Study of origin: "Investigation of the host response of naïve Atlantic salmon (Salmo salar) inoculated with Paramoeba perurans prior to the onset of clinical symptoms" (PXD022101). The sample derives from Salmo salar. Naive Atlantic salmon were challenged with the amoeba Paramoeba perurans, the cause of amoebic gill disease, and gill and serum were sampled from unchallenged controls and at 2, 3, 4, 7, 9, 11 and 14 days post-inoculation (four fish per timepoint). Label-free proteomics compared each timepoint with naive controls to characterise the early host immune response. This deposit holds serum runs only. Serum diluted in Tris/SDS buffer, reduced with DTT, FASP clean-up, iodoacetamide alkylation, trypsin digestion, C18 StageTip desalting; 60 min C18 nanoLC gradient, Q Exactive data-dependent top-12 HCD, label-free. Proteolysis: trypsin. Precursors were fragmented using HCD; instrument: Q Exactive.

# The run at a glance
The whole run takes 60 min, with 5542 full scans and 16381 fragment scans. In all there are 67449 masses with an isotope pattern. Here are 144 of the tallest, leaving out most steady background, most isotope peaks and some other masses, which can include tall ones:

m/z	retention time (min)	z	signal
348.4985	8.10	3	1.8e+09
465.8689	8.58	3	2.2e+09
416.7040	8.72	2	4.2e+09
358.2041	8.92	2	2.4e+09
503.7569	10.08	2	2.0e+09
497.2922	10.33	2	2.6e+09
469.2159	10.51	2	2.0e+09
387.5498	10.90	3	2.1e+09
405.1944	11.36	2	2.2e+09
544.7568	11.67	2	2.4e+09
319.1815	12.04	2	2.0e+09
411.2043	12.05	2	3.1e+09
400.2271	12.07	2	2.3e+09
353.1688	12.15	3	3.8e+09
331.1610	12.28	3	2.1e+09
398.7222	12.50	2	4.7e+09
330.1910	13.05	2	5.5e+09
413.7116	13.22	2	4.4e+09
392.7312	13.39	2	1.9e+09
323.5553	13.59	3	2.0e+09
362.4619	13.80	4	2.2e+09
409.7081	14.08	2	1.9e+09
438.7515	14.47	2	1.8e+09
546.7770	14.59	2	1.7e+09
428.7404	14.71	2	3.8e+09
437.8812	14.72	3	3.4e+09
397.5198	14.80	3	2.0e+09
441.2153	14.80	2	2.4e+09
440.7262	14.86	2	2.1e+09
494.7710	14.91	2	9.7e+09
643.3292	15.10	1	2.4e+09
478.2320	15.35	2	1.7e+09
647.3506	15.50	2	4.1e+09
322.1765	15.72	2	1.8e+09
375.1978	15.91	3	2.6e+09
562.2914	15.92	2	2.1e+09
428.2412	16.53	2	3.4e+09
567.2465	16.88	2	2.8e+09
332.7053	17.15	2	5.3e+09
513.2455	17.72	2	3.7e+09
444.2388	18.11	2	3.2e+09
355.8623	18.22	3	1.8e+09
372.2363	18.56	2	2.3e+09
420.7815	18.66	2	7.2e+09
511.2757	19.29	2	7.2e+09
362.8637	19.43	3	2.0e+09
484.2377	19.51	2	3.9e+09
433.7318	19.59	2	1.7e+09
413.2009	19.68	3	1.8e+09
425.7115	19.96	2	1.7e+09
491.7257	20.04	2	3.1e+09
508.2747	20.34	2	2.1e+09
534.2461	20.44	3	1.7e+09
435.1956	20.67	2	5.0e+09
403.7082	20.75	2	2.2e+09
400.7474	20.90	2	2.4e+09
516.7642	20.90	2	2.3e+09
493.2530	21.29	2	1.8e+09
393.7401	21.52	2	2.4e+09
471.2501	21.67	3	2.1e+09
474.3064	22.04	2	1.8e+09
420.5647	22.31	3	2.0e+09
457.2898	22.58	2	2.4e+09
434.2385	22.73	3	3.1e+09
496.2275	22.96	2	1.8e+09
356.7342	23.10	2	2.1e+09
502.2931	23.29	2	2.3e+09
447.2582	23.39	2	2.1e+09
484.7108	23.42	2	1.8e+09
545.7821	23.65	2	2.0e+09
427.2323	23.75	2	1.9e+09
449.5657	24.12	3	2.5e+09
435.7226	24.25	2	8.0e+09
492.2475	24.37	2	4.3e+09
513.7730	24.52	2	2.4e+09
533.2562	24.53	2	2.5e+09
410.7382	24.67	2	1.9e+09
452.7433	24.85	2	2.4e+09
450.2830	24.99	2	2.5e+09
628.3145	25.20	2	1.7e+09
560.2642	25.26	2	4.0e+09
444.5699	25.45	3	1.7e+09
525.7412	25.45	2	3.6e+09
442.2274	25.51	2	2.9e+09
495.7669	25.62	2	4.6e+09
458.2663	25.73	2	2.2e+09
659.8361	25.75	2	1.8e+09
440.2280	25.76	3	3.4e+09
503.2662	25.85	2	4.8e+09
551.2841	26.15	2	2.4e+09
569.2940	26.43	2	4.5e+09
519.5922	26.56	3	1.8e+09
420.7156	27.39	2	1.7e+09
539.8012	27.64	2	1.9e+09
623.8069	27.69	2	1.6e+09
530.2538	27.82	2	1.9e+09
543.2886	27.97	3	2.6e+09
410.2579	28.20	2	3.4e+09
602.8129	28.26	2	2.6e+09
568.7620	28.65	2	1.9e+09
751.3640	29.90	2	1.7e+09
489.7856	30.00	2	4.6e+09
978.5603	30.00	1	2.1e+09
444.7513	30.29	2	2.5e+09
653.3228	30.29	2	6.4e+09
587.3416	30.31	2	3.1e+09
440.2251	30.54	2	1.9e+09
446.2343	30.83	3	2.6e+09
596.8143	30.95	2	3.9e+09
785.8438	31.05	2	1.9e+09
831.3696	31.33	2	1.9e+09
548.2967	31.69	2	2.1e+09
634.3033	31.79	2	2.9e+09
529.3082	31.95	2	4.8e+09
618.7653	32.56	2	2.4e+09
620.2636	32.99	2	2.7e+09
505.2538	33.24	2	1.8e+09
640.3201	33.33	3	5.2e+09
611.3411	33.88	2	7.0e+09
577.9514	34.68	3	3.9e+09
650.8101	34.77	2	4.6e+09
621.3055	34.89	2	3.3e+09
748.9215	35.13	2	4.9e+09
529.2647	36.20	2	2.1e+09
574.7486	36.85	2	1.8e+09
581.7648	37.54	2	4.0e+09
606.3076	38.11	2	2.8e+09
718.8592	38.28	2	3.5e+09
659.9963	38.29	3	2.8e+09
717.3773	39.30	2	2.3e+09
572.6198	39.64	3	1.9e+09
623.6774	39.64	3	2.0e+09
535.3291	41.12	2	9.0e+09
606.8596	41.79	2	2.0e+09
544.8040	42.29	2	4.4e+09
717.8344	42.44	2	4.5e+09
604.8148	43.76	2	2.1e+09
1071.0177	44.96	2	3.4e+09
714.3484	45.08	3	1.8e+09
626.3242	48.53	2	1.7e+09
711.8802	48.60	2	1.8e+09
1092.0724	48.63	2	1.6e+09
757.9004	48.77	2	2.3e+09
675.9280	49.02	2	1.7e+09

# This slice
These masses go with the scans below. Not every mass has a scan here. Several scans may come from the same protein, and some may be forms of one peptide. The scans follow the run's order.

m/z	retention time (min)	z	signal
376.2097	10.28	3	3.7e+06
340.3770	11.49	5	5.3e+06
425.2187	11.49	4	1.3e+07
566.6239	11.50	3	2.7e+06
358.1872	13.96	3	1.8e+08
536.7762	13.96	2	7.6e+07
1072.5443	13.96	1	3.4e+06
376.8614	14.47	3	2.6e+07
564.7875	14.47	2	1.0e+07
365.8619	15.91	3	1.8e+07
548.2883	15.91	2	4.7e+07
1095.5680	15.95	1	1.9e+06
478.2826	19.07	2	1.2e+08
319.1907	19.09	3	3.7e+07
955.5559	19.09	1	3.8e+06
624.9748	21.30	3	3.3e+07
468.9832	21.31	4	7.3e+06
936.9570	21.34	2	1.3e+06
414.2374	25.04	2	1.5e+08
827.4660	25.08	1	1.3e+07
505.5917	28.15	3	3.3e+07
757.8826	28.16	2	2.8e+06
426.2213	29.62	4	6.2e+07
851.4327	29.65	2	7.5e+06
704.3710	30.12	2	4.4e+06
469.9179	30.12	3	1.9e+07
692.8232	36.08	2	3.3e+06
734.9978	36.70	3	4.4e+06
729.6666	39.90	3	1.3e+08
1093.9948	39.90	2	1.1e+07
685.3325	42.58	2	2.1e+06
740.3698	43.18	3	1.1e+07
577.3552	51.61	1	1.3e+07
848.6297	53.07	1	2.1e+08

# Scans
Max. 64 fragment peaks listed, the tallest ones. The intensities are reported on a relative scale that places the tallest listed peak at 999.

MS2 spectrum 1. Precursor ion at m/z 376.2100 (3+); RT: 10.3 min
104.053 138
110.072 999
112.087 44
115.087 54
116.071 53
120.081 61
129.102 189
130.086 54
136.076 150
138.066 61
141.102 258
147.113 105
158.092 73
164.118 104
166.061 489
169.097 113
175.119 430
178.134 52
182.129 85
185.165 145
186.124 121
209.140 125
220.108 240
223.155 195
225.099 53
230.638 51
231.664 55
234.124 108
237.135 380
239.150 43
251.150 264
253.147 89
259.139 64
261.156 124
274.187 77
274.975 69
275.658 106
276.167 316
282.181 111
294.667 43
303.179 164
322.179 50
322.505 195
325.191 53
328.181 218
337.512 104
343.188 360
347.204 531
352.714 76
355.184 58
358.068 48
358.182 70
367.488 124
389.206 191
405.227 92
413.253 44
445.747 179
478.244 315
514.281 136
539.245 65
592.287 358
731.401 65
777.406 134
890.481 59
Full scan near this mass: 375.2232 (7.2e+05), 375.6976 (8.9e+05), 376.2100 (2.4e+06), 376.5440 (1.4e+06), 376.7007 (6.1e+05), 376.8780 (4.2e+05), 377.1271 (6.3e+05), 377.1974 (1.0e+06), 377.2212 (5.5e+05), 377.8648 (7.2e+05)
Assignments: 104.053: imm M, 110.072: imm H, 112.087: imm R-NH3, 158.092: y1-NH3, 175.119: y1, 209.140: a2, 223.155: int HL-CO, 237.135: b2, 251.150: int HL, 259.139: y2-NH3, 276.167: y2, 325.191: b5++, 343.188: y8+++, 347.204: y3, 389.206: y6++, 413.253: int LK[Carbamidomethyl]N, 445.747: y7++, 478.244: y4, 514.281: y8++, 592.287: y5, 777.406: y6, 890.481: y7
Leading candidate: VHLK[Carbamidomethyl]NMATR 90%

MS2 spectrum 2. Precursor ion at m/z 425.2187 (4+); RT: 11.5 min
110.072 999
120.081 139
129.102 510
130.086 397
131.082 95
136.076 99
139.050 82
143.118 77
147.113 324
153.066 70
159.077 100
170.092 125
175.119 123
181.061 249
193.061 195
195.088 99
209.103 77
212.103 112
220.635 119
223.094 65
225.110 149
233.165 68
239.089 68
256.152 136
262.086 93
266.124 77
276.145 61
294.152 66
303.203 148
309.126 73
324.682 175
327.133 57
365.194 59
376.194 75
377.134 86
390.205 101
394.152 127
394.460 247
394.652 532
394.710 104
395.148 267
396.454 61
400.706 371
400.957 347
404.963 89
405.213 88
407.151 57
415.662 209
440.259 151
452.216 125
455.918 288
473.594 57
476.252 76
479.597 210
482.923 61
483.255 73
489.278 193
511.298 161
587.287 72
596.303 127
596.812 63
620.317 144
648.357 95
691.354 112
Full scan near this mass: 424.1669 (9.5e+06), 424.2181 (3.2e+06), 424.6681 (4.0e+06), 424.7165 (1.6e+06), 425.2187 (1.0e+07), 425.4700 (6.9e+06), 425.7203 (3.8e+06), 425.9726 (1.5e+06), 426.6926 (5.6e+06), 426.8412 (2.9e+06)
Assignments: 110.072: imm H, 129.102: y1-H2O, 130.086: y1-NH3, 136.076: imm Y, 147.113: y1, 220.635: y4++, 256.152: y5++, 262.086: b2, 266.124: int AHG, 303.203: y3, 324.682: y6++, 365.194: int AHGV, 440.259: y4, 455.918: y12+++, 479.597: y13+++, 511.298: y5, 648.357: y6
Leading candidate: NM[Oxidation]ATRPYSIHAHGVK 99%

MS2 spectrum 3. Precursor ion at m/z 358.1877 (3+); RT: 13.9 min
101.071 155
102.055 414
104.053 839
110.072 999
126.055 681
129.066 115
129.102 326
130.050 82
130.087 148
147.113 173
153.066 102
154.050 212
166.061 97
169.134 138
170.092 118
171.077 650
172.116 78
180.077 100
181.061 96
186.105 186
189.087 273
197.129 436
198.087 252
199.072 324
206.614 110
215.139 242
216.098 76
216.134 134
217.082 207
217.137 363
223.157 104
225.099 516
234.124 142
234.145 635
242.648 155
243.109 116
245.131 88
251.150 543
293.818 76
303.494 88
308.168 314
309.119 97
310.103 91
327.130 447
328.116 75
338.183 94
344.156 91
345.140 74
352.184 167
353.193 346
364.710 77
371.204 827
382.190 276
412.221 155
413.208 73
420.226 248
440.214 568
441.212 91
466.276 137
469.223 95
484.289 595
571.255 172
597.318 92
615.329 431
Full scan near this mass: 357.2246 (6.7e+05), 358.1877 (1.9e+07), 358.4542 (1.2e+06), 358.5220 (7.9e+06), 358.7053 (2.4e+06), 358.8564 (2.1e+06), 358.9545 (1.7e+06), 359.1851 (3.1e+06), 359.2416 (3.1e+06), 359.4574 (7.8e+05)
Assignments: 101.071: a1, 102.055: imm E, 104.053: imm M, 110.072: imm H, 129.102: y1-H2O, 130.087: y1-NH3, 147.113: y1, 186.105: y3++, 189.087: int SE-CO, 198.087: b2-H2O, 199.072: b2-NH3, 216.098: b2, 216.134: y2-H2O, 217.082: int SE, 217.137: int IM-CO, 223.157: int LH-CO, 225.099: int HS, 234.145: y2, 242.648: y4++, 245.131: int IM, 251.150: int LH, 308.168: y5++, 327.130: b3-H2O, 328.116: b3-NH3, 338.183: int LHS, 345.140: b3, 352.184: precursor-H2O+++, 353.193: y3-H2O, 364.710: y6++, 371.204: y3, 382.190: int MLH, 420.226: y7-H2O++, 440.214: b4-H2O, 466.276: y4-H2O, 469.223: int MLHS, 484.289: y4, 571.255: b5-H2O, 597.318: y5-H2O, 615.329: y5
Leading candidate: QSEIMLHSK 99%

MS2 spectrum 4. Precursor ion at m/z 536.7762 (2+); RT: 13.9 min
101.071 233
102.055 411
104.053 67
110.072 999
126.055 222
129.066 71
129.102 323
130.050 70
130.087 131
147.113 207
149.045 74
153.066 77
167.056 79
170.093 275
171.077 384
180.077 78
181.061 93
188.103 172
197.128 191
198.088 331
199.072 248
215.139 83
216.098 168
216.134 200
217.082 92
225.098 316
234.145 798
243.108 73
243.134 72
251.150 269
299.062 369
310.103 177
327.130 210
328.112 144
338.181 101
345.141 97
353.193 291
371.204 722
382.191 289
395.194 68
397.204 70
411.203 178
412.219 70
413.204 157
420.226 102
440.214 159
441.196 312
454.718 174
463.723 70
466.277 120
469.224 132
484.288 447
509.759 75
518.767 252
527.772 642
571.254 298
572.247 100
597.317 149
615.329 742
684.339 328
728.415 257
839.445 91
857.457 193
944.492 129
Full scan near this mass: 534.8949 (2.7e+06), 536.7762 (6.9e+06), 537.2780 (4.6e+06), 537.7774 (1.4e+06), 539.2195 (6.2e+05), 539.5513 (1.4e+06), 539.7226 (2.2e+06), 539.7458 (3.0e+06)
The same neutral mass as scan 3, at another charge and at about the same time. Shared peaks include scan 3's b2, b3, y1, y2, y3, y4 and y5.
Assignments: 101.071: a1, 102.055: imm E, 104.053: imm M, 110.072: imm H, 129.102: y1-H2O, 130.087: y1-NH3, 147.113: y1, 188.103: a2, 198.088: b2-H2O, 199.072: b2-NH3, 215.139: int EI-CO, 216.098: b2, 216.134: y2-H2O, 217.082: int SE, 225.098: int HS, 234.145: y2, 243.134: int EI, 251.150: int LH, 327.130: b3-H2O, 328.112: b3-NH3, 338.181: int LHS, 345.141: b3, 353.193: y3-H2O, 371.204: y3, 382.191: int MLH, 411.203: b7-H2O++, 420.226: y7-H2O++, 440.214: b4-H2O, 441.196: b4-NH3, 454.718: b8-H2O++, 463.723: b8++, 466.277: y4-H2O, 469.224: int MLHS, 484.288: y4, 527.772: precursor-H2O++, 571.254: b5-H2O, 597.317: y5-H2O, 615.329: y5, 684.339: b6-H2O, 728.415: y6, 839.445: y7-H2O, 857.457: y7, 944.492: y8
Leading candidate: QSEIMLHSK 99%

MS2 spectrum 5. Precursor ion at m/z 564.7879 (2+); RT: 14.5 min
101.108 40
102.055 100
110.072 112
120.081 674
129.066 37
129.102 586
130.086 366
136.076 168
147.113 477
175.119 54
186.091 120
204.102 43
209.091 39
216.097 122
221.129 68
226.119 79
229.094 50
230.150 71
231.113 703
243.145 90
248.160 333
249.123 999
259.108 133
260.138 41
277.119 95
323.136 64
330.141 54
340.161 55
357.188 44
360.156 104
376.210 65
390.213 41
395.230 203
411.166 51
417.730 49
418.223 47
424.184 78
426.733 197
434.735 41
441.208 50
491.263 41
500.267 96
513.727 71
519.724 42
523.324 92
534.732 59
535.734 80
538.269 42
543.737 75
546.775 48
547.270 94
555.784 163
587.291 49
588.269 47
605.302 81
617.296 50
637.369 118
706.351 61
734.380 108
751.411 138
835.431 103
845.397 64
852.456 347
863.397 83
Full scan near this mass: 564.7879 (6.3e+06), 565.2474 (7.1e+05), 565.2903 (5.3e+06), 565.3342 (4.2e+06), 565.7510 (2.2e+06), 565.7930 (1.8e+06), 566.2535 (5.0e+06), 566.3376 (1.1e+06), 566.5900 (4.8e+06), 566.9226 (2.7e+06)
Assignments: 101.108: imm K, 102.055: a1, 120.081: imm F, 129.102: y1-H2O, 130.086: y1-NH3, 147.113: y1, 216.097: int TN, 229.094: int NN, 230.150: y2-H2O, 243.145: int NK, 248.160: y2, 249.123: a2, 259.108: b2-H2O, 277.119: b2, 330.141: int TNN, 357.188: int NNK, 360.156: b3-H2O, 376.210: y6++, 390.213: int NKF, 395.230: y3, 417.730: y7-H2O++, 418.223: y7-NH3++, 426.733: y7++, 441.208: b7++, 491.263: y8-H2O++, 500.267: y8++, 523.324: y4, 555.784: precursor-H2O++, 637.369: y5, 734.380: y6-NH3, 751.411: y6, 835.431: y7-NH3, 852.456: y7
Leading candidate: EFTNNKFTK 99%

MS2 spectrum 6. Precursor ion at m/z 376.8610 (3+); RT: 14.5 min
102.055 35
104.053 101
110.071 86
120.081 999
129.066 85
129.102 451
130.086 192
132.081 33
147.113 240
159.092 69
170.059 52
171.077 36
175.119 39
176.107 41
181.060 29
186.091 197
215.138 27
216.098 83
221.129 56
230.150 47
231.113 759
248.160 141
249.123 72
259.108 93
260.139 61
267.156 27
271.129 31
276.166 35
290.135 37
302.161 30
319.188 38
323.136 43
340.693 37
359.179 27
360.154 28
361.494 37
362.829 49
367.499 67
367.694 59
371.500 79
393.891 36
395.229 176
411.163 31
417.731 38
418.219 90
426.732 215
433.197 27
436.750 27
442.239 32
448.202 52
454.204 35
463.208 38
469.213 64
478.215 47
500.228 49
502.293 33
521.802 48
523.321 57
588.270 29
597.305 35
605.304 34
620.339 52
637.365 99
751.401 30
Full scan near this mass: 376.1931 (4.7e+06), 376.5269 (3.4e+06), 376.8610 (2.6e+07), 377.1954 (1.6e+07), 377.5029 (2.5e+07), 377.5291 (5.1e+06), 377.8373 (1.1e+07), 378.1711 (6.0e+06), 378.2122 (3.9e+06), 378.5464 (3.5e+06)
Same neutral mass as scan 5, at another charge and at about the same time. The peaks in common include scan 5's y1, y2, y3, y4, y5, y6 and y7++.
Assignments: 102.055: a1, 120.081: imm F, 129.102: y1-H2O, 130.086: y1-NH3, 147.113: y1, 216.098: int TN, 230.150: y2-H2O, 248.160: y2, 249.123: a2, 259.108: b2-H2O, 319.188: y5++, 360.154: b3-H2O, 367.694: y6-NH3++, 395.229: y3, 417.731: y7-H2O++, 418.219: y7-NH3++, 426.732: y7++, 523.321: y4, 620.339: y5-NH3, 637.365: y5, 751.401: y6
Leading candidate: EFTNNKFTK 99%

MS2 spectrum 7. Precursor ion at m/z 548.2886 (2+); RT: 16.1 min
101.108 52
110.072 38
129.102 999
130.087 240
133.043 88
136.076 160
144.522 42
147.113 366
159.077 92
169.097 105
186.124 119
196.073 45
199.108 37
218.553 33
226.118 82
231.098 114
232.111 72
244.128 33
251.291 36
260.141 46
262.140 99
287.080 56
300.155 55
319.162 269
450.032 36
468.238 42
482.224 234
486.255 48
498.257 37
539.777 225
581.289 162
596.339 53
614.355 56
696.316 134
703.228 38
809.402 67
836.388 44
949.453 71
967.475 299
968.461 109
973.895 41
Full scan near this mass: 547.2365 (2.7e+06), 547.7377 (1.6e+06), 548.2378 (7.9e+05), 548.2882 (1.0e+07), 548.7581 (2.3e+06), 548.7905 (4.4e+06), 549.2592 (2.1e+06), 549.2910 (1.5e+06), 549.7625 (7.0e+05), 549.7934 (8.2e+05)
Assignments: 101.108: a1, 129.102: y1-H2O, 130.087: y1-NH3, 136.076: imm Y, 147.113: y1, 159.077: int GT, 169.097: b2-NH3, 186.124: b2, 244.128: y2-H2O, 262.140: y2, 319.162: y3, 482.224: y4, 498.257: b5-NH3, 539.777: precursor-NH3++, 581.289: y5, 596.339: b6-H2O, 614.355: b6, 696.316: y6, 809.402: y7, 949.453: b9, 967.475: y9
Leading candidate: KGTLDVYGDK 99%

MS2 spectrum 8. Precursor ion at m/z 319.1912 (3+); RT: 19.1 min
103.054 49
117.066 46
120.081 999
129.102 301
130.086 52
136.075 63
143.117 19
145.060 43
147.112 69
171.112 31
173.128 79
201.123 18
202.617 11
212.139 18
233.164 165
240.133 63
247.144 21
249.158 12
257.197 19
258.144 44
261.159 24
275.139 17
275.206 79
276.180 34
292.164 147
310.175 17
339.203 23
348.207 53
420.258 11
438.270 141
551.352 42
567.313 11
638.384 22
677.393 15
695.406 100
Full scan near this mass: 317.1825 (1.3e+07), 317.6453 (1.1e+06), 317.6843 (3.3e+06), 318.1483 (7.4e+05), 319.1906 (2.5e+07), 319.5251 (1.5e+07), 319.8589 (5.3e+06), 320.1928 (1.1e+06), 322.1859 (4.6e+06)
Assignments: 117.066: int GS-CO, 120.081: imm F, 129.102: y1-H2O, 130.086: y1-NH3, 136.075: imm Y, 143.117: int IG-CO, 145.060: int GS, 147.112: y1, 171.112: int IG, 173.128: int SI-CO, 201.123: int SI, 233.164: a2, 240.133: int IGS-H2O, 257.197: y2-H2O, 258.144: int IGS, 261.159: b2, 275.206: y2, 276.180: y4++, 292.164: int YK, 339.203: y6-H2O++, 348.207: y6++, 420.258: y3-H2O, 438.270: y3, 551.352: y4, 638.384: y5, 677.393: y6-H2O, 695.406: y6
Leading candidate: FIGSIYKK 99%

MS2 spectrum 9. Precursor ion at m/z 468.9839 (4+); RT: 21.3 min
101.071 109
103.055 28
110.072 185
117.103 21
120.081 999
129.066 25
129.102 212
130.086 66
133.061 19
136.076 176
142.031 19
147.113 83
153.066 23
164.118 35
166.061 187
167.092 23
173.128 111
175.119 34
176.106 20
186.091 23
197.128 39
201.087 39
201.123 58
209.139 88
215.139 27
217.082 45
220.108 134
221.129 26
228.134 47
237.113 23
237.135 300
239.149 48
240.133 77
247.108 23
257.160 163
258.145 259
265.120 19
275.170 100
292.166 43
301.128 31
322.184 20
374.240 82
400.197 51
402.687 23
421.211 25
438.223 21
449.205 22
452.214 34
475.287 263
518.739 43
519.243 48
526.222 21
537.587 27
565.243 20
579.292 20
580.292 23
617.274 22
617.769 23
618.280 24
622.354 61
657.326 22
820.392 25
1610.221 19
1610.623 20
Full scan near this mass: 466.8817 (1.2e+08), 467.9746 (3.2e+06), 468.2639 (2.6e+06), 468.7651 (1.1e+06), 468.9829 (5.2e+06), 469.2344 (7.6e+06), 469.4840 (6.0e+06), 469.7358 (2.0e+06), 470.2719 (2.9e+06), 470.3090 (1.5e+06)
Assignments: 101.071: imm Q, 110.072: imm H, 120.081: imm F, 129.102: y1-H2O, 130.086: y1-NH3, 136.076: imm Y, 147.113: y1, 173.128: int TV-CO, 201.123: int TV, 209.139: a2, 217.082: int TD, 228.134: int VQ, 237.135: b2, 247.108: int YT-H2O, 257.160: y2-H2O, 258.145: y2-NH3, 265.120: int YT, 275.170: y2, 292.166: int YK, 301.128: int HY, 374.240: y3, 400.197: b3, 475.287: y4, 518.739: b8++, 519.243: b8++ 13C, 617.274: b10-H2O++, 617.769: b10-NH3++, 622.354: y5, 820.392: b6
Leading candidate: VHYKEYTDNTFTVQK 99%

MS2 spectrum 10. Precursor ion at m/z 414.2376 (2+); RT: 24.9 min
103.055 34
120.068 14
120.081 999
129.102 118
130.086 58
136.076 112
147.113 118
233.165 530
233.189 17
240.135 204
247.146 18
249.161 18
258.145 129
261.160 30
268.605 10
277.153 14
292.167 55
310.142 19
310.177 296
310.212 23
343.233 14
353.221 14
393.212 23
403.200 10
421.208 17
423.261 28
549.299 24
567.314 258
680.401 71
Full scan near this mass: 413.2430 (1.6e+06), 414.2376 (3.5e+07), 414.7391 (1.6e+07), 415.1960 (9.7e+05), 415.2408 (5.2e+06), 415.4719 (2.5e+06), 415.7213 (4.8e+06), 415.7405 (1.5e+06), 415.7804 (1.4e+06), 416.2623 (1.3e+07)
Compared with scan 8, this peptide measures about 128.09 Da lighter. The peaks in common include scan 8's b2 and y1. Shifted by that mass: that scan's y3 to 310.177 (y2 here), y4 to 423.261 (y3 here), y6 to 567.314 (y5 here).
Assignments: 120.081: imm F, 129.102: y1-H2O, 130.086: y1-NH3, 136.076: imm Y, 147.113: y1, 233.165: a2, 240.135: int IGS-H2O, 249.161: int IY-CO, 258.145: int IGS, 261.160: b2, 277.153: int IY, 292.167: y2-H2O, 310.177: y2, 421.208: int GSIY, 423.261: y3, 549.299: y5-H2O, 567.314: y5, 680.401: y6
Leading candidate: FIGSIYK 99%

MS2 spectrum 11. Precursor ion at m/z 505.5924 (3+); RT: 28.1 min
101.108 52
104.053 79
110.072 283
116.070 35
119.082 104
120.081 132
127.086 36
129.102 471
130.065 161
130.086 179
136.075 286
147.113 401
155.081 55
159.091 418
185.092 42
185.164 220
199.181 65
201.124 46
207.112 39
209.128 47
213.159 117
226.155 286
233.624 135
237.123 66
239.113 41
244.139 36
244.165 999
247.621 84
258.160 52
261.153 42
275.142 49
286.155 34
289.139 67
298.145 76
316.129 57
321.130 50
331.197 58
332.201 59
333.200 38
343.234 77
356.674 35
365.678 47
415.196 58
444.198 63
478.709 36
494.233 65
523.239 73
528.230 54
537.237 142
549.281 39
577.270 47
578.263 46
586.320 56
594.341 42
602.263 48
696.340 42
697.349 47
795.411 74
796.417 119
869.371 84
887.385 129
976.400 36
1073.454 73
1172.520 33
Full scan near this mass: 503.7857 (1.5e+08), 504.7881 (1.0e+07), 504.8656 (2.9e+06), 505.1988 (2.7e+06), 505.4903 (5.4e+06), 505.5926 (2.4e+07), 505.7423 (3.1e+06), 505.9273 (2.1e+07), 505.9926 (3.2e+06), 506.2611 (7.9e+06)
Assignments: 101.108: imm K, 110.072: imm H, 127.086: a2, 129.102: y1-H2O, 130.086: y1-NH3, 136.075: imm Y, 147.113: y1, 155.081: b2, 159.091: imm W, 226.155: y2-H2O, 239.113: int TH, 244.165: y2, 247.621: b5++, 258.160: int WV-CO, 286.155: int WV, 289.139: b6-H2O++, 298.145: b6++, 316.129: int EW, 343.234: y3, 415.196: int EWV, 444.198: b8++, 494.233: b5, 528.230: b9-H2O++, 537.237: b9++, 577.270: b6-H2O, 578.263: int YEWV, 869.371: b8-H2O, 887.385: b8
Leading candidate: PGTTHTYEWVVPK 99%

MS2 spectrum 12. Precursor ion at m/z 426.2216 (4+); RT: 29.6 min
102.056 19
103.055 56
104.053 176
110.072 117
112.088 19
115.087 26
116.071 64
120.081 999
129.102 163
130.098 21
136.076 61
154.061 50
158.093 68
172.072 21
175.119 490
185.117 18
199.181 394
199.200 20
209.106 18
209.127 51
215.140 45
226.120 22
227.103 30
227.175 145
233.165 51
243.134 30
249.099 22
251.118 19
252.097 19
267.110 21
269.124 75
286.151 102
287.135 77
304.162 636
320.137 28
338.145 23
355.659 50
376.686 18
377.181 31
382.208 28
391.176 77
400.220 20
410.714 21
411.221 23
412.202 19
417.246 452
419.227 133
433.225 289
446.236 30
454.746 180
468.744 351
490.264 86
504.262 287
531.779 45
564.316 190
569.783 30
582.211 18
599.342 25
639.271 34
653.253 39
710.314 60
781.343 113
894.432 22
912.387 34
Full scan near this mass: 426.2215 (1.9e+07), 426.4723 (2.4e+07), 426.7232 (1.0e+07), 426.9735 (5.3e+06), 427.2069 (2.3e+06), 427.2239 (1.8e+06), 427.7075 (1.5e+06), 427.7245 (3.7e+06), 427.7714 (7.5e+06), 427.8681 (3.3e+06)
Assignments: 102.056: imm E, 104.053: imm M, 110.072: imm H, 112.088: imm R-NH3, 120.081: imm F, 158.093: y1-NH3, 175.119: y1, 199.181: a2, 209.106: int HA, 209.127: y3++, 215.140: int LE-CO, 227.175: b2, 243.134: int LE, 249.099: int EH-H2O, 267.110: int EH, 286.151: y2-H2O, 287.135: y2-NH3, 304.162: y2, 320.137: int EHA-H2O, 338.145: int EHA, 400.220: y3-NH3, 417.246: y3, 433.225: b7++, 468.744: b8++, 504.262: b9++, 564.316: y4, 569.783: b10++, 599.342: b5
Leading candidate: LLKEDEHAAMFLER 99%

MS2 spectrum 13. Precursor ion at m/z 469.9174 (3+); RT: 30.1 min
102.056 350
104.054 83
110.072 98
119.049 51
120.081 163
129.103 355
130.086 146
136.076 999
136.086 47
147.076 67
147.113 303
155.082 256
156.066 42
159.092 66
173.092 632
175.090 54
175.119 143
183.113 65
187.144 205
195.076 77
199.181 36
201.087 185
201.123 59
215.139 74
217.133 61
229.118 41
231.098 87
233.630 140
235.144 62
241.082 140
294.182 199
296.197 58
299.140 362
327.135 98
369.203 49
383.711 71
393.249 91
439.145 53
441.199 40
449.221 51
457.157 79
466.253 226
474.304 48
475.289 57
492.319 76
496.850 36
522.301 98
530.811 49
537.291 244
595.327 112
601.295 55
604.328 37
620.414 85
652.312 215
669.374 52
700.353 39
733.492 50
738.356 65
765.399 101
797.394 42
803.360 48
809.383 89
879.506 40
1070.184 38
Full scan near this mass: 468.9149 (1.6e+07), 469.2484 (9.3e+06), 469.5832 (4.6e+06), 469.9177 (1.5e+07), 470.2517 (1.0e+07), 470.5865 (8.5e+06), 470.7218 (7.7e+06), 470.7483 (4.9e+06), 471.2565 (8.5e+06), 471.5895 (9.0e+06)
Assignments: 102.056: imm E, 120.081: imm F, 129.103: y1-H2O, 130.086: y1-NH3, 147.113: y1, 173.092: a2, 201.087: b2, 294.182: y2, 393.249: y3, 474.304: y4-H2O, 475.289: y8++, 492.319: y4, 530.811: y9-H2O++, 595.327: y10-H2O++, 604.328: y10++, 620.414: y5, 733.492: y6
Leading candidate: AEEEDTIKVVFK 99%

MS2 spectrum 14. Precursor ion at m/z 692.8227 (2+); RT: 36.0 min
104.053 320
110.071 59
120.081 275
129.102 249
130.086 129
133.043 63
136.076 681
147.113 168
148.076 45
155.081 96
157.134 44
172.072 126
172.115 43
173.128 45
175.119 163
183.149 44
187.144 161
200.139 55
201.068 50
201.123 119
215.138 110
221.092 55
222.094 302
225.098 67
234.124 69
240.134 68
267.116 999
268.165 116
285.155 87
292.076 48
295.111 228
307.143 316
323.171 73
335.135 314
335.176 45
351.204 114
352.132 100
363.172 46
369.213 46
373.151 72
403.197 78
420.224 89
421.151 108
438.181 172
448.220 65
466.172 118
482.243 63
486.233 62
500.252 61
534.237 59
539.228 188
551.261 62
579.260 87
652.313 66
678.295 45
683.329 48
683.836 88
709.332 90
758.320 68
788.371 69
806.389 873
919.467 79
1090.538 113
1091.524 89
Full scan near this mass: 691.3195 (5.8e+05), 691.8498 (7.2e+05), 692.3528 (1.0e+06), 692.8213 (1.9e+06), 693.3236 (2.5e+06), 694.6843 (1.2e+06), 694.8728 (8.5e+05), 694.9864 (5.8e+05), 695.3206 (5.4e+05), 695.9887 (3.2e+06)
Assignments: 104.053: imm M, 129.102: y1-H2O, 130.086: y1-NH3, 133.043: imm C(cam), 136.076: imm Y, 147.113: y1, 155.081: int PG, 172.072: int GN, 187.144: int LT-CO, 215.138: int LT, 221.092: int YG, 267.116: a2, 268.165: int LPG, 285.155: int GNL, 292.076: int MC[Carbamidomethyl], 295.111: b2, 307.143: y2, 335.135: int YGN, 352.132: b3, 369.213: int PGLT, 403.197: int GLTM, 421.151: y3-NH3, 438.181: y3, 448.220: int YGNL, 466.172: b4, 500.252: int PGLTM, 539.228: y4, 551.261: a5, 579.260: b5, 652.313: y5, 709.332: y6, 788.371: y7-H2O, 806.389: y7, 919.467: y8, 1090.538: y10
Leading candidate: MYGNLPGLTMC[Carbamidomethyl]K 99%

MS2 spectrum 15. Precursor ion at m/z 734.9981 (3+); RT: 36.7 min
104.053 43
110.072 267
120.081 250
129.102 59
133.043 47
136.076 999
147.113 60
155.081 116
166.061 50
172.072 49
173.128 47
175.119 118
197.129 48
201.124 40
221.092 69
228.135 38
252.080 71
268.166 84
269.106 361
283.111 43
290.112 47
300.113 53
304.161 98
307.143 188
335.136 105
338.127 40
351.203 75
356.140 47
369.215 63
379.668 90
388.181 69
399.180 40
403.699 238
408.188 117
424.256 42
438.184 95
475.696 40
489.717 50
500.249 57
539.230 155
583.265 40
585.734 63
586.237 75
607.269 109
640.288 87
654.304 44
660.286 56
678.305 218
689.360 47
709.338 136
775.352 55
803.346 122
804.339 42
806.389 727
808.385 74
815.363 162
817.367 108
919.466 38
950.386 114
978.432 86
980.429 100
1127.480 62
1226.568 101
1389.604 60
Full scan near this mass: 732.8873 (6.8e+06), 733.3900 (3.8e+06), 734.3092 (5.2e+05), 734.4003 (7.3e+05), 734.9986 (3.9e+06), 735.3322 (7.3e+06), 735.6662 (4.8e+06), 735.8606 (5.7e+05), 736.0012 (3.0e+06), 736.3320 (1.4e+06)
Relative to scan 14, the neutral mass is about 818.34 Da heavier. Shared peaks include scan 14's y1, y2, y3, y4, y6, y7 and y8.
Assignments: 104.053: imm M, 110.072: imm H, 129.102: y1-H2O, 133.043: imm C(cam), 136.076: imm Y, 147.113: y1, 155.081: int PG, 172.072: int NG, 173.128: int SI-CO, 201.124: int SI, 221.092: int GY, 228.135: int IN, 268.166: int LPG, 269.106: b2, 307.143: y2, 335.136: int NGY, 338.127: b3-H2O, 356.140: b3, 369.215: int PGLT, 403.699: y7++, 438.184: y3, 475.696: b8++, 500.249: int PGLTM, 539.230: y4, 583.265: b5, 585.734: b10++, 586.237: b10++ 13C, 640.288: b6, 660.286: int PGLTMC[Carbamidomethyl], 709.338: y6, 775.352: a7, 803.346: b7, 806.389: y7, 919.466: y8, 950.386: b8
Leading candidate: MHSINGYM[Oxidation]YGNLPGLTMC[Carbamidomethyl]K 99%

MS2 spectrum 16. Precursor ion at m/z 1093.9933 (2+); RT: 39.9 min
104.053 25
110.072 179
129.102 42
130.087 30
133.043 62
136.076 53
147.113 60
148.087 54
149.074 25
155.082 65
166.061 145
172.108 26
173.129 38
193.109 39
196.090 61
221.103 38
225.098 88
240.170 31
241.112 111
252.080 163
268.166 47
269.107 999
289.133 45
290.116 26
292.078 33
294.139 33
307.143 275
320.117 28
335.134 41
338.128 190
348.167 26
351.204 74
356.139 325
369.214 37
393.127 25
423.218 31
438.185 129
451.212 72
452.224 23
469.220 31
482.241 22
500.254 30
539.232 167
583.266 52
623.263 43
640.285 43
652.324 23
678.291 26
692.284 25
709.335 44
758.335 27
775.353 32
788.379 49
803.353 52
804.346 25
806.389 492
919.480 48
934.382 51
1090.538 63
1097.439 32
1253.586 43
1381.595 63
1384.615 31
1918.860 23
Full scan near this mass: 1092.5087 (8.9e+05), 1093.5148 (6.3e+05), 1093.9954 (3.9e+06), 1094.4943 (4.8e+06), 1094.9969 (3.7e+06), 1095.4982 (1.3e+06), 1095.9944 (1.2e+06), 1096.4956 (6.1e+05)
Against scan 15, this peptide measures about 16.00 Da lighter. The peaks in common include scan 15's b7, y1, y2, y3, y4, y6, y7 and y8. Shifted by that mass: that scan's b8 to 934.382.
Assignments: 104.053: imm M, 110.072: imm H, 129.102: y1-H2O, 130.087: y1-NH3, 133.043: imm C(cam), 136.076: imm Y, 147.113: y1, 155.082: int PG, 225.098: int HS, 241.112: a2, 268.166: int LPG, 269.107: b2, 289.133: y2-H2O, 290.116: y2-NH3, 292.078: int MC[Carbamidomethyl], 307.143: y2, 335.134: int NGY, 338.128: b3-H2O, 356.139: b3, 369.214: int PGLT, 393.127: int TMC[Carbamidomethyl], 438.185: y3, 451.212: b4-H2O, 452.224: int HSIN, 469.220: b4, 500.254: int PGLTM, 539.232: y4, 583.266: b5, 623.263: b6-NH3, 640.285: b6, 652.324: y5, 709.335: y6, 775.353: a7, 788.379: y7-H2O, 803.353: b7, 806.389: y7, 919.480: y8, 934.382: b8, 1090.538: y10, 1097.439: b9, 1253.586: y11, 1381.595: b12, 1384.615: y12, 1918.860: y17
Leading candidate: MHSINGYMYGNLPGLTMC[Carbamidomethyl]K 99%

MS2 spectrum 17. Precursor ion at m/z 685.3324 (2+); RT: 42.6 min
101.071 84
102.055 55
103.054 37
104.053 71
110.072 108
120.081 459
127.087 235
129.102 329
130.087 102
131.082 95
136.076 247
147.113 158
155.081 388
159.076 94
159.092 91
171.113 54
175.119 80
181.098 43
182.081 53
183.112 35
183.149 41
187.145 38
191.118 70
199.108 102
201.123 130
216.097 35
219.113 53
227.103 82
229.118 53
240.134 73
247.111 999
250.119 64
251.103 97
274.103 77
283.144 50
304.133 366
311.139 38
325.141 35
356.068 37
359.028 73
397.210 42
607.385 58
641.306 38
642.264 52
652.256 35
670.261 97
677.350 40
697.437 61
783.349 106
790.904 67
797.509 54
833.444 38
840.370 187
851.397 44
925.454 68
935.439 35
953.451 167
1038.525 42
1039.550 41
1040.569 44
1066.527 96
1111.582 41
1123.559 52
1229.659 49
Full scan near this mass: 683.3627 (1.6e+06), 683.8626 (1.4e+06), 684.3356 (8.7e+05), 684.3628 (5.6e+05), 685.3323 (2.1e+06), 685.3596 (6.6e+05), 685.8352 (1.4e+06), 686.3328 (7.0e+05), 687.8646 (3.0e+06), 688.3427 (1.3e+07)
Assignments: 101.071: imm Q, 104.053: imm M, 110.072: imm H, 131.082: a2, 159.076: b2, 247.111: y2, 274.103: b3, 304.133: y3, 642.264: a6, 652.256: b6-H2O, 670.261: b6, 783.349: b7, 840.370: b8, 925.454: a9, 935.439: b9-H2O, 953.451: b9, 1066.527: b10, 1123.559: b11
Leading candidate: SADMQHLGILGPM 99%

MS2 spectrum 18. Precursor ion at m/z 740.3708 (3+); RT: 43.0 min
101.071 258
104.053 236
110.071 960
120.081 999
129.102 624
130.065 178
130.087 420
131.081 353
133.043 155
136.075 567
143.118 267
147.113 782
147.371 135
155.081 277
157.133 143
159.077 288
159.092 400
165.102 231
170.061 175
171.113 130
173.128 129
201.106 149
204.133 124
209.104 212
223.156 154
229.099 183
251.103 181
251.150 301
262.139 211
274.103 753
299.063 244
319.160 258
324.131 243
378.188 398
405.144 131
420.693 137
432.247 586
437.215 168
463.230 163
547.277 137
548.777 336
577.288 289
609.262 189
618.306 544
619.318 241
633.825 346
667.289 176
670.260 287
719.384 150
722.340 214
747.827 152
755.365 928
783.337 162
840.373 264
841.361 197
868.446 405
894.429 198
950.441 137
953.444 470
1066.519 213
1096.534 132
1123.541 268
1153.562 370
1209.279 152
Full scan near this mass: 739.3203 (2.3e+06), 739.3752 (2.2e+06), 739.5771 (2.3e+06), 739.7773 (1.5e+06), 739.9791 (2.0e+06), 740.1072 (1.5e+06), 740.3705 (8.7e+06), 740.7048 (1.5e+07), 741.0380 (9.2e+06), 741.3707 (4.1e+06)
Against scan 17, this peptide measures about 849.44 Da heavier. Shared peaks include scan 17's b2, b3, b6, b7, b8, b9, b10 and b11. Shifted by that mass: that scan's y2 to 1096.534 (y10 here), y3 to 1153.562 (y11 here).
Assignments: 101.071: imm Q, 104.053: imm M, 110.071: imm H, 129.102: y1-H2O, 130.087: y1-NH3, 131.081: a2, 143.118: int LG-CO, 147.113: y1, 155.081: int GP, 159.077: b2, 171.113: int LG, 201.106: int PM-CO, 209.104: int HA, 223.156: int HL-CO, 229.099: int PM, 251.150: int HL, 262.139: y2, 274.103: b3, 319.160: y3, 324.131: int HAD, 378.188: y7++, 405.144: b4, 420.693: b8++, 432.247: y4, 437.215: int IHAD, 547.277: y5, 548.777: y10++, 577.288: y11++, 618.306: y6, 633.825: y12++, 670.260: b6, 755.365: y7, 783.337: b7, 840.373: b8, 868.446: y8, 894.429: b17++, 953.444: b9, 1066.519: b10, 1096.534: y10, 1123.541: b11, 1153.562: y11
Leading candidate: SADMQHLGILGPMIHADIGDK 99%

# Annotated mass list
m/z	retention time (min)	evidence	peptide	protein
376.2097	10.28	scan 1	VHLK[Carbamidomethyl]NMATR	ferroxidase (A0A1S3KL83)
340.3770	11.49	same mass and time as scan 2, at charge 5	NM[Oxidation]ATRPYSIHAHGVK	ferroxidase (A0A1S3KL83)
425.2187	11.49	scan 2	NM[Oxidation]ATRPYSIHAHGVK	ferroxidase (A0A1S3KL83)
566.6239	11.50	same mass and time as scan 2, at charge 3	NM[Oxidation]ATRPYSIHAHGVK	ferroxidase (A0A1S3KL83)
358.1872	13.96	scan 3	QSEIMLHSK	ferroxidase (A0A1S3KL83)
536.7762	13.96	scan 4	QSEIMLHSK	ferroxidase (A0A1S3KL83)
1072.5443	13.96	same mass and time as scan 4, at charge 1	QSEIMLHSK	ferroxidase (A0A1S3KL83)
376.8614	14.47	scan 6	EFTNNKFTK	ferroxidase (A0A1S3KL83)
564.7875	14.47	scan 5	EFTNNKFTK	ferroxidase (A0A1S3KL83)
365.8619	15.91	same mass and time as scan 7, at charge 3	KGTLDVYGDK	ferroxidase (A0A1S3KL83)
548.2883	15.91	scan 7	KGTLDVYGDK	ferroxidase (A0A1S3KL83)
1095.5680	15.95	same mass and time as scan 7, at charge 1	KGTLDVYGDK	ferroxidase (A0A1S3KL83)
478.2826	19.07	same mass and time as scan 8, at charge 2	FIGSIYKK	ferroxidase (A0A1S3KL83)
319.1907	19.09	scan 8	FIGSIYKK	ferroxidase (A0A1S3KL83)
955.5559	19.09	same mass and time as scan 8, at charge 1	FIGSIYKK	ferroxidase (A0A1S3KL83)
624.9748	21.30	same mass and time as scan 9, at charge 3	VHYKEYTDNTFTVQK	ferroxidase (A0A1S3KL83)
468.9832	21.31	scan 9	VHYKEYTDNTFTVQK	ferroxidase (A0A1S3KL83)
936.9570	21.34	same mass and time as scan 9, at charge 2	VHYKEYTDNTFTVQK	ferroxidase (A0A1S3KL83)
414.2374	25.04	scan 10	FIGSIYK	ferroxidase (A0A1S3KL83)
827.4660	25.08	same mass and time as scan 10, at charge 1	FIGSIYK	ferroxidase (A0A1S3KL83)
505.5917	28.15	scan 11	PGTTHTYEWVVPK	ferroxidase (A0A1S3KL83)
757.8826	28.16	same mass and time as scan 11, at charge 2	PGTTHTYEWVVPK	ferroxidase (A0A1S3KL83)
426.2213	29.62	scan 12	LLKEDEHAAMFLER	ferroxidase (A0A1S3KL83)
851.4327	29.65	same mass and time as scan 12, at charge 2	LLKEDEHAAMFLER	ferroxidase (A0A1S3KL83)
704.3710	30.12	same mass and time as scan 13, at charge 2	AEEEDTIKVVFK	ferroxidase (A0A1S3KL83)
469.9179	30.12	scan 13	AEEEDTIKVVFK	ferroxidase (A0A1S3KL83)
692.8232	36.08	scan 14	MYGNLPGLTMC[Carbamidomethyl]K	ferroxidase (A0A1S3KL83)
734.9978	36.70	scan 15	MHSINGYM[Oxidation]YGNLPGLTMC[Carbamidomethyl]K	ferroxidase (A0A1S3KL83)
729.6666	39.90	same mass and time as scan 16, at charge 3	MHSINGYMYGNLPGLTMC[Carbamidomethyl]K	ferroxidase (A0A1S3KL83)
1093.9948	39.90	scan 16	MHSINGYMYGNLPGLTMC[Carbamidomethyl]K	ferroxidase (A0A1S3KL83)
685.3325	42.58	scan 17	SADMQHLGILGPM	ferroxidase (A0A1S3KL83)
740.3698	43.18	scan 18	SADMQHLGILGPMIHADIGDK	ferroxidase (A0A1S3KL83)
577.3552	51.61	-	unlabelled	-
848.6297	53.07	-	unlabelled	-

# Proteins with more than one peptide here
- Scans 1, 2, 3, 4, 5, 6, 7, 8, 9, 10, 11, 12, 13, 14, 15, 16, 17 and 18: 15 peptides of ferroxidase (cp, A0A1S3KL83). These scans cover residues 48-61, 110-118, 205-214, 465-479, 497-508, 566-578, 674-692, 778-786, 828-835, 840-848, 853-873 and 880-894 of its 1122 residues.